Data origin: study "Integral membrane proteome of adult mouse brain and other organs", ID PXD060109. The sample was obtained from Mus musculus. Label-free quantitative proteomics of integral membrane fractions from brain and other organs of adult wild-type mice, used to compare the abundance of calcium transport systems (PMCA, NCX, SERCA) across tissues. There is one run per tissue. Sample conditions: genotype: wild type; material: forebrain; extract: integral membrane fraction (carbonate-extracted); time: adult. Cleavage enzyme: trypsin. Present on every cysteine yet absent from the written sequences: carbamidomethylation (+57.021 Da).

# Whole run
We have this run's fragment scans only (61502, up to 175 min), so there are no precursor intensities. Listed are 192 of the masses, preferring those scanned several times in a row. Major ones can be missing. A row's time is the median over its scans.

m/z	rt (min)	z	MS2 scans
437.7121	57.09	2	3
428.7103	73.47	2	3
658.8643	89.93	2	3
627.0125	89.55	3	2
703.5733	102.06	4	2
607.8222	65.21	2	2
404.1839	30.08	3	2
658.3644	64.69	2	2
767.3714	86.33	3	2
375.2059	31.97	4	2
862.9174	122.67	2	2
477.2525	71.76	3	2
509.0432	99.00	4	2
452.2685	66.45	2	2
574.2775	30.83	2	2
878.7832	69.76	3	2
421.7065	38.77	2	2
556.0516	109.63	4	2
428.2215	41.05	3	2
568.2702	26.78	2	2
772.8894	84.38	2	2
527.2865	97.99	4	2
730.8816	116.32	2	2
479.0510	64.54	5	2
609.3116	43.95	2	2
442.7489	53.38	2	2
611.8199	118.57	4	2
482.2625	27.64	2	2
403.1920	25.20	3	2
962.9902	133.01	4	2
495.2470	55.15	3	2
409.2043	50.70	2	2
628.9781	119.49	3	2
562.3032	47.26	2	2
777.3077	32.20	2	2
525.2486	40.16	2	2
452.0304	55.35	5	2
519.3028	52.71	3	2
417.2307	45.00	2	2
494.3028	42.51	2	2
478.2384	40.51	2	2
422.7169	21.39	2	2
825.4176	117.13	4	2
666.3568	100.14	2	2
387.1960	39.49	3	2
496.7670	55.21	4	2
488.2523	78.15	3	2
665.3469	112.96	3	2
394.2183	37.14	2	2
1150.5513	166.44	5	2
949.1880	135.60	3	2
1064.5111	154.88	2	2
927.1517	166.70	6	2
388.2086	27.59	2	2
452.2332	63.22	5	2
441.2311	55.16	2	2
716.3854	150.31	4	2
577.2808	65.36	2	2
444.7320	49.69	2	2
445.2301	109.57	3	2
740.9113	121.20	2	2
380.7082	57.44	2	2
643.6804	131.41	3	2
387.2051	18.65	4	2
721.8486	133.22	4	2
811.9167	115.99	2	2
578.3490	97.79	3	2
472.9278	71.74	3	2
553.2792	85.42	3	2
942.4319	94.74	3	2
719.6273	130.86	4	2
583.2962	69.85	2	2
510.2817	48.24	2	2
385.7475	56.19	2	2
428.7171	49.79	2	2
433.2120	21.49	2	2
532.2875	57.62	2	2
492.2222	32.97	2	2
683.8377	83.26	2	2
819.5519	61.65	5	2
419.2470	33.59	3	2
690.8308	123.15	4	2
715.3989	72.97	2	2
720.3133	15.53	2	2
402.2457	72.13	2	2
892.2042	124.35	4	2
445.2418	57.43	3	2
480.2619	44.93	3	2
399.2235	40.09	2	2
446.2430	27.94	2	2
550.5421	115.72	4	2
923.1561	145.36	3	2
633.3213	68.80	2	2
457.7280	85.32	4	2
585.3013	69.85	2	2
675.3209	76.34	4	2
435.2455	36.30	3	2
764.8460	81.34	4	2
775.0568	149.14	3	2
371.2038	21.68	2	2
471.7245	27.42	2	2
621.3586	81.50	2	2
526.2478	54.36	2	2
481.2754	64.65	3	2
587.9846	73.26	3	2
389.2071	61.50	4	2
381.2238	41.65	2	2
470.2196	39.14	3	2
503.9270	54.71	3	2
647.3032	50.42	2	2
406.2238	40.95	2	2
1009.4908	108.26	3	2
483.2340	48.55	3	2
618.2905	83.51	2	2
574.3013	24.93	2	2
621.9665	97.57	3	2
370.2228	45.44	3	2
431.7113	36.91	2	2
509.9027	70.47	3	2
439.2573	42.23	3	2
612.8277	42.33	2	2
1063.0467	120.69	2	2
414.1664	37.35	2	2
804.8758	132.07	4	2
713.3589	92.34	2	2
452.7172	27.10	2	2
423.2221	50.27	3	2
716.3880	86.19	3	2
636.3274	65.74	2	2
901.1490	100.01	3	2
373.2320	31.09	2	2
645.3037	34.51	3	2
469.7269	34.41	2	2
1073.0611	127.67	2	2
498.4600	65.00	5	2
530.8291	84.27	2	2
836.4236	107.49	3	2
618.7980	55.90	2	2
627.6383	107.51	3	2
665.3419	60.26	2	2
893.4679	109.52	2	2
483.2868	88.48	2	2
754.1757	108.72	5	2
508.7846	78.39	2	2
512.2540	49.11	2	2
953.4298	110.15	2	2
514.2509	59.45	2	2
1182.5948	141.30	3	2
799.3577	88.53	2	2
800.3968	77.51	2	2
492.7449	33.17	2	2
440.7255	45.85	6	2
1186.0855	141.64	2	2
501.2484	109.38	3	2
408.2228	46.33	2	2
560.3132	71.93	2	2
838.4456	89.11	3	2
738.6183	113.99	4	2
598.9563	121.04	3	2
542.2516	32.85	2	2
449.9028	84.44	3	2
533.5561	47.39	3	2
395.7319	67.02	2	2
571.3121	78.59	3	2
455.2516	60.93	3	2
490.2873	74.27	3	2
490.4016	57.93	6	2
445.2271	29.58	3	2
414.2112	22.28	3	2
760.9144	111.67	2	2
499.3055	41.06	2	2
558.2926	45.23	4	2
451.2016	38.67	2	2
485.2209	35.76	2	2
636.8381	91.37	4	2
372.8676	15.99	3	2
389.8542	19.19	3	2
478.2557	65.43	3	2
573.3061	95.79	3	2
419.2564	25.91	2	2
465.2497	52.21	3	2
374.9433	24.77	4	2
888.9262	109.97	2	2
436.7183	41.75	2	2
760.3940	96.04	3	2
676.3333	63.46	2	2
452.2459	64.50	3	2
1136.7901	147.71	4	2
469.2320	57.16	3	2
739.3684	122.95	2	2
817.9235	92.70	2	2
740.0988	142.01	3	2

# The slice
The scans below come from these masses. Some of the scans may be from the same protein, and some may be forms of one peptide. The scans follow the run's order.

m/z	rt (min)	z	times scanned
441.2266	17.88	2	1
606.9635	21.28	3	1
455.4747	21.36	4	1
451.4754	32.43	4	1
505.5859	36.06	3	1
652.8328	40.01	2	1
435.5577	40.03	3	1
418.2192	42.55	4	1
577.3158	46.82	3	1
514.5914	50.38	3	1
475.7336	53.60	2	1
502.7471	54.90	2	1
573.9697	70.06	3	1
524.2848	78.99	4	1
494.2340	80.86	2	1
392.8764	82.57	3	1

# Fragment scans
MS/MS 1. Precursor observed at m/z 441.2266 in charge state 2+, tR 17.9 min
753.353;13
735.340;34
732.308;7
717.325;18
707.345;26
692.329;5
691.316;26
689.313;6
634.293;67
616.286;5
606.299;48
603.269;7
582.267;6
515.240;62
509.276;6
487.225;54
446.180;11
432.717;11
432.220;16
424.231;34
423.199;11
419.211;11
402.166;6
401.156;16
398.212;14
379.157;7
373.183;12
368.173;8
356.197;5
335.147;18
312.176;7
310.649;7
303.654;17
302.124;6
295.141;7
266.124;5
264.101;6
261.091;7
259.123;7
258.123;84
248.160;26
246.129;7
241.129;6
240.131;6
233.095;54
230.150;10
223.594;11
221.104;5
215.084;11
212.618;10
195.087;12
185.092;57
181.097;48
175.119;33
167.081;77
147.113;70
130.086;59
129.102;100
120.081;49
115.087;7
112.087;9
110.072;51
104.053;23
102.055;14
Candidate: TRDNFTK
Conf.: almost certain
Alternative assignments: nothing close
Source protein: G protein-regulated inducer of neurite outgrowth 1 (Gprin1, Q3UNH4)
Peak assignments: 112.087 imm. R-NH3, 120.081 imm. F, 129.102 y1-H2O, 130.086 y1-NH3, 147.113 y1, 230.150 y2-H2O, 241.129 b2-NH3, 248.160 y2, 368.173 b6++, 373.183 b3, 432.220 p-H2O++, 432.717 p-NH3++, 487.225 b4, 509.276 y4, 606.299 a5, 616.286 b5-H2O, 634.293 b5, 707.345 a6, 717.325 b6-H2O, 735.340 b6

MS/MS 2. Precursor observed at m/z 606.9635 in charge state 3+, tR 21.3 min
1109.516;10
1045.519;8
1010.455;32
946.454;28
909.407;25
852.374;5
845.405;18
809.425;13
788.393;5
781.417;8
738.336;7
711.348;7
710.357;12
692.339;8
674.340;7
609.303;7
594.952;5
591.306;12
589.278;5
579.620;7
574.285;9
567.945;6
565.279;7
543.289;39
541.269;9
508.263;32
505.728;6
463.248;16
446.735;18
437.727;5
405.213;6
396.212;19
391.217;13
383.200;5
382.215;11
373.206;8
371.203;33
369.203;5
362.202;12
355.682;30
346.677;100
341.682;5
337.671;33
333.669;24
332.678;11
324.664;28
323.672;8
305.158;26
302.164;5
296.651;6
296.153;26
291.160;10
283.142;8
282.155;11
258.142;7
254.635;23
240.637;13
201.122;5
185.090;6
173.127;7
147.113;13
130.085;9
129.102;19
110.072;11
Candidate: RVDHTTVTGNM(+15.99)QTSQK
Conf.: almost certain
Alternative assignments: nothing close
Source protein: G protein-regulated inducer of neurite outgrowth 1 (Gprin1, Q3UNH4)
Peak assignments: 110.072 imm. H, 129.102 y1-H2O, 130.085 y1-NH3, 147.113 y1, 173.127 TV-CO internal, 201.122 TV internal, 254.635 b4++, 258.142 y2-NH3, 296.153 y5++, 305.158 b5++, 346.677 b6-H2O++, 355.682 b6++, 362.202 y3, 371.203 b3, 396.212 b7-H2O++, 405.213 b7++, 446.735 b8-H2O++, 463.248 y4, 505.728 y9++, 508.263 b4, 541.269 b10++, 574.285 y5-NH3, 591.306 y5, 609.303 b5, 674.340 y6-CH4SO, 692.339 b6-H2O, 710.357 b6, 738.336 y6, 809.425 b7, 845.405 y8-CH4SO, 852.374 y7, 909.407 y8, 946.454 y9-CH4SO, 1010.455 y9, 1045.519 y10-CH4SO, 1109.516 y10

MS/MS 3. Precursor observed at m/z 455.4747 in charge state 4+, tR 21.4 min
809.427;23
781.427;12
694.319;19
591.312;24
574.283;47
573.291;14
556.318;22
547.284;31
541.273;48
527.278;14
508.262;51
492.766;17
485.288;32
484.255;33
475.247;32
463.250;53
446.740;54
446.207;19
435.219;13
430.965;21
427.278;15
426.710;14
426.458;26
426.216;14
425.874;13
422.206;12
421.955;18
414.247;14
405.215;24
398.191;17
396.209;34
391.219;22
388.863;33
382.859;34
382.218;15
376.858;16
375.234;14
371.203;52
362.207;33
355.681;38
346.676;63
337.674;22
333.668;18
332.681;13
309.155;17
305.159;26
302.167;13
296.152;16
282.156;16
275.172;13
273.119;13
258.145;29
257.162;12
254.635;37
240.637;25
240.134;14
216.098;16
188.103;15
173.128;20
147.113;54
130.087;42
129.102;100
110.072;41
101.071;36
Same neutral mass as scan 2, in a different charge state and at about the same time. The peaks in common include that scan's b6++, b7, b7++, b10++, y1, y3, y4 and y5.
Candidate: RVDHTTVTGNM(+15.99)QTSQK
Conf.: almost certain
Alternative assignments: nothing close
Source protein: G protein-regulated inducer of neurite outgrowth 1 (Gprin1, Q3UNH4)
Peak assignments: 101.071 imm. Q, 110.072 imm. H, 129.102 y1-H2O, 130.087 y1-NH3, 147.113 y1, 188.103 SQ-CO internal, 216.098 SQ internal, 254.635 b4++, 257.162 y2-H2O, 258.145 y2-NH3, 273.119 TGN internal, 275.172 y2, 296.152 b5-H2O++, 305.159 b5++, 346.676 b6-H2O++, 355.681 b6++, 362.207 y3, 371.203 b3, 396.209 b7-H2O++, 405.215 b7++, 446.207 y8-H2O++, 446.740 b8-H2O++, 463.250 y4, 475.247 b9-H2O++, 484.255 b9++, 508.262 b4, 541.273 b10++, 573.291 y5-H2O, 574.283 y5-NH3, 591.312 y5, 781.427 a7, 809.427 b7

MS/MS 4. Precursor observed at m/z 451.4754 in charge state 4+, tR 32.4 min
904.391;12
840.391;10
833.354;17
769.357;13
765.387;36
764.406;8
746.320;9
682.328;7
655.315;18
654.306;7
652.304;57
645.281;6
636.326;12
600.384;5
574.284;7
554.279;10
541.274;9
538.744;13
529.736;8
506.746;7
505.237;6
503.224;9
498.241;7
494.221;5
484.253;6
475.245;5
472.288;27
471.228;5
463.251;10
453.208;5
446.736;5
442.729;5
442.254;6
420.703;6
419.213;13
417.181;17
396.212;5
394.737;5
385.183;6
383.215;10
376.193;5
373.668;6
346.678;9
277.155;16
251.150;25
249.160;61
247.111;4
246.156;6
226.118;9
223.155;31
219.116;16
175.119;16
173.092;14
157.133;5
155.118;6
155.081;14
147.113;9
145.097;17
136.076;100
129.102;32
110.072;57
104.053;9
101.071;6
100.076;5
Against scan 2, this peptide measures about 16.00 Da lighter. Recurring here: that scan's b10++, y1 and y4.
Candidate: RVDHTTVTGNMQTSQK
Conf.: highly likely
Alternative assignments: nothing close
Source protein: G protein-regulated inducer of neurite outgrowth 1 (Gprin1, Q3UNH4)
Peak assignments: 101.071 imm. Q, 104.053 imm. M, 110.072 imm. H, 129.102 y1-H2O, 147.113 y1, 173.092 y3-NH3++, 346.678 b6-H2O++, 396.212 b7-H2O++, 446.736 b8-H2O++, 463.251 y4, 475.245 b9-H2O++, 484.253 b9++, 541.274 b10++, 574.284 y5-NH3
Likely co-fragmented peptide: YLATASTM(+15.99)DHAR (3+), giving 175.119 y1, 246.156 y2, 277.155 b2, 383.215 y3, 498.241 y4, 645.281 y5, 746.320 y6, 833.354 y7, 904.391 y8

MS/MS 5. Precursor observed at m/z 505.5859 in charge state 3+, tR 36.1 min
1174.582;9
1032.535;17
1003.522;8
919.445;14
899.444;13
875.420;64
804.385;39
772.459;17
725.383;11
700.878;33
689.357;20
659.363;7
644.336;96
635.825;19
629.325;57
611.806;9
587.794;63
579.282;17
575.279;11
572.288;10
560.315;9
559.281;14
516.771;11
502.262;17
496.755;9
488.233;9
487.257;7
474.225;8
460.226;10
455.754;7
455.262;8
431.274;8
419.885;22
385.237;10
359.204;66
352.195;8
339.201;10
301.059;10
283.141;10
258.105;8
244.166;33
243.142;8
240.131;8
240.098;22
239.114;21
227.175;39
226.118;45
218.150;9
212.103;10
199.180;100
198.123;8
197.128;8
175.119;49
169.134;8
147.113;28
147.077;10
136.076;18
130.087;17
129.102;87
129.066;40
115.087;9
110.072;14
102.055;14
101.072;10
Candidate: EQPQLSEKTDPSR
Conf.: almost certain
Alternative assignments: nothing close
Source protein: G protein-regulated inducer of neurite outgrowth 1 (Gprin1, Q3UNH4)
Peak assignments: 101.072 imm. Q, 102.055 a1, 175.119 y1, 240.098 b2-H2O, 258.105 b2, 339.201 PQL internal, 352.195 y6++, 359.204 y3, 419.885 y11+++, 460.226 y8++, 474.225 y4, 516.771 y9++, 572.288 y10-NH3++, 575.279 y5, 579.282 b5-NH3, 629.325 y11++, 919.445 y8, 1032.535 y9

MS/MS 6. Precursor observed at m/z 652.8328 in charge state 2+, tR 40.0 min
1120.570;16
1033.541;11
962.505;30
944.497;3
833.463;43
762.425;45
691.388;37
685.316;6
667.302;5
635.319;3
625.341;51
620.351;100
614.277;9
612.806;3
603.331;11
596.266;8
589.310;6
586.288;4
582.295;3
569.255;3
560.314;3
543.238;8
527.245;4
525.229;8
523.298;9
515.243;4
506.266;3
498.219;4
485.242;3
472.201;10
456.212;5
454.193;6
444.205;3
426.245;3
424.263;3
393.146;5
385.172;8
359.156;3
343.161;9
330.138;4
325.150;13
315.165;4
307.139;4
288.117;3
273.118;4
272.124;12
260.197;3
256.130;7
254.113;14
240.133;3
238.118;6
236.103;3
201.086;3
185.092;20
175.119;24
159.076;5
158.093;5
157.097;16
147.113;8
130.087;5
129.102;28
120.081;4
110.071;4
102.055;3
Candidate: SPSAEAAAPPPGPR
Conf.: almost certain
Alternative assignments: nothing close
Source protein: G protein-regulated inducer of neurite outgrowth 1 (Gprin1, Q3UNH4)
Peak assignments: 102.055 imm. E, 157.097 a2, 158.093 y1-NH3, 159.076 SA internal, 175.119 y1, 185.092 b2, 201.086 AE internal, 238.118 PSA-H2O internal, 240.133 AAP internal, 254.113 b3-H2O, 256.130 PSA internal, 272.124 b3, 288.117 SAE internal, 315.165 a4, 325.150 b4-H2O, 343.161 b4, 359.156 SAEA internal, 385.172 PSAE internal, 426.245 y4, 444.205 a5, 454.193 b5-H2O, 456.212 PSAEA internal, 472.201 b5, 515.243 a6, 523.298 y5, 525.229 b6-H2O, 527.245 PSAEAA internal, 543.238 b6, 596.266 b7-H2O, 614.277 b7, 620.351 y6, 667.302 b8-H2O, 685.316 b8, 691.388 y7, 762.425 y8, 833.463 y9, 944.497 y10-H2O, 962.505 y10, 1033.541 y11, 1120.570 y12

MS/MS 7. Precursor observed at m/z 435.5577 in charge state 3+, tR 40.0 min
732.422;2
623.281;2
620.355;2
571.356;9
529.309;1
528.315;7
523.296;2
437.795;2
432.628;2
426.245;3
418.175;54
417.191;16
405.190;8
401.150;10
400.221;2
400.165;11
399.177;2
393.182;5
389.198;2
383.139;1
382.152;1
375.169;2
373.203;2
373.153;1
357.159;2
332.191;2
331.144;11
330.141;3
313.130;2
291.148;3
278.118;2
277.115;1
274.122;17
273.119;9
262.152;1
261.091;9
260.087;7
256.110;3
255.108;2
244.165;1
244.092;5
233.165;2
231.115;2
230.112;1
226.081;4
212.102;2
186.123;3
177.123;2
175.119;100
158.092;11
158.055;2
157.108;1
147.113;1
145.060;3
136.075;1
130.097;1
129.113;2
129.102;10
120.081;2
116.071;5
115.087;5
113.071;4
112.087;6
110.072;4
Same neutral mass as scan 6, in a different charge state and at about the same time. The peaks in common include scan 6's y1, y4, y5 and y6.
Candidate: SPSAEAAAPPPGPR
Conf.: highly likely
Alternative assignments: nothing close
Source protein: G protein-regulated inducer of neurite outgrowth 1 (Gprin1, Q3UNH4)
Peak assignments: 112.087 imm. R-NH3, 129.113 imm. R, 157.108 y1-H2O, 158.092 y1-NH3, 175.119 y1, 262.152 y5++, 373.203 y8-NH3++, 426.245 y4, 523.296 y5, 620.355 y6

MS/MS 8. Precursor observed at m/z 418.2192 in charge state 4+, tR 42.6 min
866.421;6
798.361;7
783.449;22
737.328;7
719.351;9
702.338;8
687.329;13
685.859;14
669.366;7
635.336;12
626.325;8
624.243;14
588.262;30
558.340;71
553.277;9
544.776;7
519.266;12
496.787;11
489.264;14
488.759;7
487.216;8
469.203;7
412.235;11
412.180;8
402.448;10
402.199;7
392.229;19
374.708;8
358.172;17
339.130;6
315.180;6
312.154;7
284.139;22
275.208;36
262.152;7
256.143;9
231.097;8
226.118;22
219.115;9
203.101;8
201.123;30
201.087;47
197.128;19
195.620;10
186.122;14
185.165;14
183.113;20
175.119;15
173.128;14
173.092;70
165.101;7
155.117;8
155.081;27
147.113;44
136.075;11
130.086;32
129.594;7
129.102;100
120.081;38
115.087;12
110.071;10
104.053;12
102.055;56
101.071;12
Candidate: AEVTEGKGDPQPWKK
Conf.: almost certain
Alternative assignments: nothing close
Source protein: G protein-regulated inducer of neurite outgrowth 1 (Gprin1, Q3UNH4)
Peak assignments: 101.071 imm. Q, 102.055 imm. E, 129.102 y1-H2O, 129.594 y2-NH3++, 130.086 y1-NH3, 147.113 y1, 173.092 a2, 201.087 b2, 275.208 y2, 358.172 GKGD internal, 392.229 y6++, 412.235 PWK internal, 558.340 y4, 626.325 y11-H2O++, 635.336 y11++, 669.366 y5-NH3, 685.859 y12++, 783.449 y6

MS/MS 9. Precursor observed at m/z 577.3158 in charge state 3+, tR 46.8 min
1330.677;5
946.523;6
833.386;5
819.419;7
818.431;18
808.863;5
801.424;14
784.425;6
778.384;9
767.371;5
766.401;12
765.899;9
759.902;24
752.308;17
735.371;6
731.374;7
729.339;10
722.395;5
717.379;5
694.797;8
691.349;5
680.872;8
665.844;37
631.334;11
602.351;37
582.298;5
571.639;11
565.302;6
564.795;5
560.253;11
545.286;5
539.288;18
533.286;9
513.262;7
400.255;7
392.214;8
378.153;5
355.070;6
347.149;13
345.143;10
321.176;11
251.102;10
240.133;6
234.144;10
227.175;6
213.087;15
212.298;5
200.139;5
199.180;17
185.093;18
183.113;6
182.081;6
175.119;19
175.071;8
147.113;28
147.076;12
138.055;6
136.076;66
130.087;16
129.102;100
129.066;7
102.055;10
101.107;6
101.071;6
Candidate: KASLPASEKTDPLASSK
Conf.: almost certain
Alternative assignments: nothing close
Source protein: G protein-regulated inducer of neurite outgrowth 1 (Gprin1, Q3UNH4)
Peak assignments: 101.107 a1, 102.055 imm. E, 129.102 y1-H2O, 130.087 y1-NH3, 147.113 y1, 183.113 b2-NH3, 200.139 b2, 234.144 y2, 321.176 y3, 392.214 y4, 400.255 b4, 564.795 b11++, 571.639 p-NH3+++, 602.351 y6, 665.844 y13++, 717.379 y7, 722.395 y14++, 765.899 y15++, 766.401 b8-H2O, 784.425 b8, 801.424 y16++, 818.431 y8, 946.523 y9, 1330.677 y13

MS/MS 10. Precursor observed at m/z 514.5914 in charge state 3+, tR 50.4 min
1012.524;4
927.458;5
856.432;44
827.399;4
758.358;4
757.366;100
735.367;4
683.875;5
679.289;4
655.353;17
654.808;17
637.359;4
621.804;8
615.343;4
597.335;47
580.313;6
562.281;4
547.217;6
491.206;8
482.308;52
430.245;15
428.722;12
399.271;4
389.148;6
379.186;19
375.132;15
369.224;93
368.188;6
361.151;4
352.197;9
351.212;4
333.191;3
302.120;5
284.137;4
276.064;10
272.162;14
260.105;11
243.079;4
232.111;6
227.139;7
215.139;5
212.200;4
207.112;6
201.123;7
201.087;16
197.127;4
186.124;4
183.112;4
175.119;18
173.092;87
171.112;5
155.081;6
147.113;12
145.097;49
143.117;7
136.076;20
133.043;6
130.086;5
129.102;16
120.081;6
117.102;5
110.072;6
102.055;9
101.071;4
Against scan 8, the neutral mass is about 128.10 Da lighter. The peaks in common include scan 8's b2 and y1. Shifted by that mass, divided by the ion's charge: scan 8's y4 to 430.245 (y3 here), y6 to 655.353 (y5 here), y12++ to 621.804 (y11++ here).
Candidate: AEVTEGKGDPQPWK
Conf.: almost certain
Alternative assignments: nothing close
Source protein: G protein-regulated inducer of neurite outgrowth 1 (Gprin1, Q3UNH4)
Peak assignments: 101.071 imm. Q, 102.055 imm. E, 129.102 y1-H2O, 130.086 y1-NH3, 147.113 y1, 173.092 a2, 201.087 b2, 207.112 y3-NH3++, 272.162 a3, 333.191 y2, 430.245 y3, 562.281 y10-H2O++, 621.804 y11++, 655.353 y5, 827.399 y7, 1012.524 y9
Likely co-fragmented peptide: TAVCDIPPR (2+), giving 175.119 y1, 369.224 y3, 482.308 y4, 547.217 b5, 597.335 y5, 757.366 y6, 856.432 y7

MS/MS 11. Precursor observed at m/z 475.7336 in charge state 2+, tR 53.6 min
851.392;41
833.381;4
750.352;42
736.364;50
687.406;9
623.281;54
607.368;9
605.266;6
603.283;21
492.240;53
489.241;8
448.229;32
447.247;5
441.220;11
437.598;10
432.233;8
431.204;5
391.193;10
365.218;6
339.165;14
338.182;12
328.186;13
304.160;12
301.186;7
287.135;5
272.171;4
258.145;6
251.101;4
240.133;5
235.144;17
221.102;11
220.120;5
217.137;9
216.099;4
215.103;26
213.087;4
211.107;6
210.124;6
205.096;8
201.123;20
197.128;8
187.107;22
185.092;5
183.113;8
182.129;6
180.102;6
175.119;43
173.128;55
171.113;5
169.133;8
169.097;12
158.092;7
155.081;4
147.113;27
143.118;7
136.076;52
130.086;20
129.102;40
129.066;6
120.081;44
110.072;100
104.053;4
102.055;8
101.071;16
Candidate: VDLMTSER
Conf.: almost certain
Alternative assignments: nothing close
Source protein: G protein-regulated inducer of neurite outgrowth 1 (Gprin1, Q3UNH4)
Peak assignments: 102.055 imm. E, 104.053 imm. M, 158.092 y1-NH3, 175.119 y1, 187.107 a2, 215.103 b2, 287.135 y2-NH3, 304.160 y2, 328.186 b3, 391.193 y3, 441.220 b4-H2O, 492.240 y4, 605.266 y5-H2O, 623.281 y5, 736.364 y6, 833.381 y7-H2O, 851.392 y7

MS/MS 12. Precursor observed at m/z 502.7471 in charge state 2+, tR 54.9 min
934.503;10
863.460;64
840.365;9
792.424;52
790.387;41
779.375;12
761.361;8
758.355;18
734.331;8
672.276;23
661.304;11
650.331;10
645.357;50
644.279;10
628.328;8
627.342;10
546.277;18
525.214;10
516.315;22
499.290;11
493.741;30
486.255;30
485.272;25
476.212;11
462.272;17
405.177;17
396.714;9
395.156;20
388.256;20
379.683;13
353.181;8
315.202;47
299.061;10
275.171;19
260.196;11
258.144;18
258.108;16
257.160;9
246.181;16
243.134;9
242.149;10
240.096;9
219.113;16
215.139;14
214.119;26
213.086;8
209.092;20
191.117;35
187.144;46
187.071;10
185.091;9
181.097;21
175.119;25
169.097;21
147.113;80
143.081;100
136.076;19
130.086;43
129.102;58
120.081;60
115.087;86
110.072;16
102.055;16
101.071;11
Candidate: QPEGMFPAK
Conf.: almost certain
Alternative assignments: nothing close
Source protein: G protein-regulated inducer of neurite outgrowth 1 (Gprin1, Q3UNH4)
Peak assignments: 101.071 a1, 102.055 imm. E, 120.081 imm. F, 129.102 y1-H2O, 130.086 y1-NH3, 147.113 y1, 209.092 b2-NH3, 315.202 y3, 395.156 b4-NH3, 462.272 y4, 493.741 p-H2O++, 525.214 b5-H2O, 650.331 y6, 672.276 b6-H2O, 761.361 y7-H2O, 779.375 y7, 840.365 b8-H2O
Likely co-fragmented peptide: AAAFEQLQK (2+), giving 143.081 b2, 214.119 b3, 275.171 y2, 388.256 y3, 516.315 y4, 645.357 y5, 792.424 y6, 863.460 y7, 934.503 y8

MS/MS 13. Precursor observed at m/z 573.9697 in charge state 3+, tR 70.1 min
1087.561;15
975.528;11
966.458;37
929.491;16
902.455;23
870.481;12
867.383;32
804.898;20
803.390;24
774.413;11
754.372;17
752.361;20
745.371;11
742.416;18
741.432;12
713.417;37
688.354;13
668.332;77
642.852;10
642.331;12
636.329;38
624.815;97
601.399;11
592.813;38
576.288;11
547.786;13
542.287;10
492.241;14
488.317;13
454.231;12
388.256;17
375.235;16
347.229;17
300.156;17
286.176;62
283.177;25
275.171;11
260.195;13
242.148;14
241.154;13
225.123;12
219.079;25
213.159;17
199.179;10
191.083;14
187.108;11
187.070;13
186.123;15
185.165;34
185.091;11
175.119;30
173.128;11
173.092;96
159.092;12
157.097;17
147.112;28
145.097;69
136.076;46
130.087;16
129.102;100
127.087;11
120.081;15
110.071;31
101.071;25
Candidate: TALVSPGKVDLM(+15.99)TSER
Conf.: almost certain
Alternative assignments: nothing close
Source protein: G protein-regulated inducer of neurite outgrowth 1 (Gprin1, Q3UNH4)
Peak assignments: 145.097 a2, 173.092 b2, 175.119 y1, 283.177 PGK internal, 286.176 b3, 492.241 y4, 576.288 y10++, 592.813 y11-CH4SO++, 624.815 y11++, 636.329 y12-CH4SO++, 668.332 y12++, 752.361 y6, 774.413 y14++, 803.390 y7-CH4SO, 867.383 y7, 902.455 y8-CH4SO, 966.458 y8

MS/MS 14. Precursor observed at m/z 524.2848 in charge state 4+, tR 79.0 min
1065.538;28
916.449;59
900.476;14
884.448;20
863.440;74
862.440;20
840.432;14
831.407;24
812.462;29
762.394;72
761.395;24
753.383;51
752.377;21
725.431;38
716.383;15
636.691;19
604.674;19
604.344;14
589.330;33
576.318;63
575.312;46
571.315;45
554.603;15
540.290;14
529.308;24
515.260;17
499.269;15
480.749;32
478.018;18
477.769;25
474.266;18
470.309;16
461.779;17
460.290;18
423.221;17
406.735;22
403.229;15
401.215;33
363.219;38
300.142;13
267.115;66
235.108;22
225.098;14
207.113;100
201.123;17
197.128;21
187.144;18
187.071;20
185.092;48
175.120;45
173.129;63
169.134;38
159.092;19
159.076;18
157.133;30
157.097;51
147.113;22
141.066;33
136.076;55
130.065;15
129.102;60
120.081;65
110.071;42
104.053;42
Candidate: ADPVSLRN(+0.98)SELVSPVKPER
Conf.: more likely than not
Alternative assignments: nothing close
Source protein: G protein-regulated inducer of neurite outgrowth 1 (Gprin1, Q3UNH4), if the peptide is right
Peak assignments: 159.076 a2, 175.120 y1, 187.071 b2, 363.219 y6++, 401.215 y3, 406.735 y7++, 477.769 y17++++, 478.018 y17++++ isotope, 529.308 y4, 571.315 y15+++, 604.344 y16+++, 604.674 y16+++ isotope, 636.691 y17+++, 725.431 y6, 812.462 y7

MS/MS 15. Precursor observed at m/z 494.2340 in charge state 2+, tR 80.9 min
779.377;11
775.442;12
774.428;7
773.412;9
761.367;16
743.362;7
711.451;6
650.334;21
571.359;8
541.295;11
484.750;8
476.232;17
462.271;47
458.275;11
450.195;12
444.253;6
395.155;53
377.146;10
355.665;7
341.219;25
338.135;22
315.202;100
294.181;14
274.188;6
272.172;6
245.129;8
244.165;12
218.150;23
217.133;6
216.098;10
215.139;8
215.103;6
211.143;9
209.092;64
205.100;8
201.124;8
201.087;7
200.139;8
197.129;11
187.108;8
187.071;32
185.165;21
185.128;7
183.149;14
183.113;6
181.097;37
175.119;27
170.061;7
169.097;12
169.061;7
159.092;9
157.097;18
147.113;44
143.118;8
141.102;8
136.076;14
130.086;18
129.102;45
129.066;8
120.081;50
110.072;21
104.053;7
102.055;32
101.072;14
Compared with scan 12, this peptide measures about 17.03 Da lighter. Shared peaks include that scan's y1, y3, y4, y6 and y7.
Candidate: (-17.03)-QPEGMFPAK
Conf.: almost certain
Alternative assignments: nothing close
Source protein: G protein-regulated inducer of neurite outgrowth 1 (Gprin1, Q3UNH4)
Peak assignments: 101.072 imm. Q, 102.055 imm. E, 104.053 imm. M, 120.081 imm. F, 129.102 y1-H2O, 130.086 y1-NH3, 141.102 PA-CO internal, 147.113 y1, 169.061 EG-H2O internal, 169.097 PA internal, 181.097 a2, 187.071 EG internal, 200.139 y2-H2O, 201.124 y2-NH3, 209.092 b2, 217.133 FP-CO internal, 218.150 y2, 245.129 FP internal, 315.202 y3, 338.135 b3, 377.146 b4-H2O, 395.155 b4, 462.271 y4, 650.334 y6, 761.367 y7-H2O, 779.377 y7

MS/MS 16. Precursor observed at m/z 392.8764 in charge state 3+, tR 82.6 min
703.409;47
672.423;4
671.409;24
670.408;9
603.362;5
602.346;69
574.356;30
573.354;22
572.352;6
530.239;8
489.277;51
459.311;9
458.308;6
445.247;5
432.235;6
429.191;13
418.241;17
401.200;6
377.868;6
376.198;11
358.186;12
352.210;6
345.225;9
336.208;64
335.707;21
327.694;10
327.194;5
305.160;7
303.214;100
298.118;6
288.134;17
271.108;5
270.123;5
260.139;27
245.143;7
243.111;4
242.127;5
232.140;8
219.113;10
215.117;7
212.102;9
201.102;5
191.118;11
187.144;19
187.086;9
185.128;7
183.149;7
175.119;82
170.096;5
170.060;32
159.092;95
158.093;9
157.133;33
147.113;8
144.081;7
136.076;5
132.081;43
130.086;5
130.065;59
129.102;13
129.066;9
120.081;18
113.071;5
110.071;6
Candidate: WTWTIADKR
Conf.: almost certain
Alternative assignments: nothing close
Source protein: Very long chain fatty acid elongase 4 (Elovl4, Q9EQC4)
Peak assignments: 158.093 y1-NH3, 159.092 imm. W, 175.119 y1, 245.143 y4++, 260.139 a2, 270.123 b2-H2O, 288.134 b2, 303.214 y2, 352.210 y6++, 401.200 TIAD internal, 418.241 y3, 445.247 y7++, 489.277 y4, 703.409 y6

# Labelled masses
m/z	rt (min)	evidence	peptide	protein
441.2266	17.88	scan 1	TRDNFTK	Gprin1
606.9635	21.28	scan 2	RVDHTTVTGNM(+15.99)QTSQK	Gprin1
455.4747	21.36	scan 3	RVDHTTVTGNM(+15.99)QTSQK	Gprin1
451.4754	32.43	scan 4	RVDHTTVTGNMQTSQK	Gprin1
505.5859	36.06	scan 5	EQPQLSEKTDPSR	Gprin1
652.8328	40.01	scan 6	SPSAEAAAPPPGPR	Gprin1
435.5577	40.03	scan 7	SPSAEAAAPPPGPR	Gprin1
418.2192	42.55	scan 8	AEVTEGKGDPQPWKK	Gprin1
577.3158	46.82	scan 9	KASLPASEKTDPLASSK	Gprin1
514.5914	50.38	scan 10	AEVTEGKGDPQPWK	Gprin1
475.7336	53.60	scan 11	VDLMTSER	Gprin1
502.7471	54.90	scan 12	QPEGMFPAK	Gprin1
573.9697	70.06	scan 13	TALVSPGKVDLM(+15.99)TSER	Gprin1
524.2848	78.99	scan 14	ADPVSLRN(+0.98)SELVSPVKPER (uncertain)	Gprin1, if the peptide is right
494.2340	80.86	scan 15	(-17.03)-QPEGMFPAK	Gprin1
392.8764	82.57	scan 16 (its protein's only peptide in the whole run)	WTWTIADKR	Elovl4 (rests on one peptide)

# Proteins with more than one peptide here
- Scans 1, 2, 3, 4, 5, 6, 7, 8, 9, 10, 11, 12, 13 and 15: 10 peptides of G protein-regulated inducer of neurite outgrowth 1 (Gprin1, Q3UNH4). These scans cover residues 334-342, 404-419, 452-482, 515-530, 588-600 and 691-711 of its 932 residues. Scan 14 may belong here too.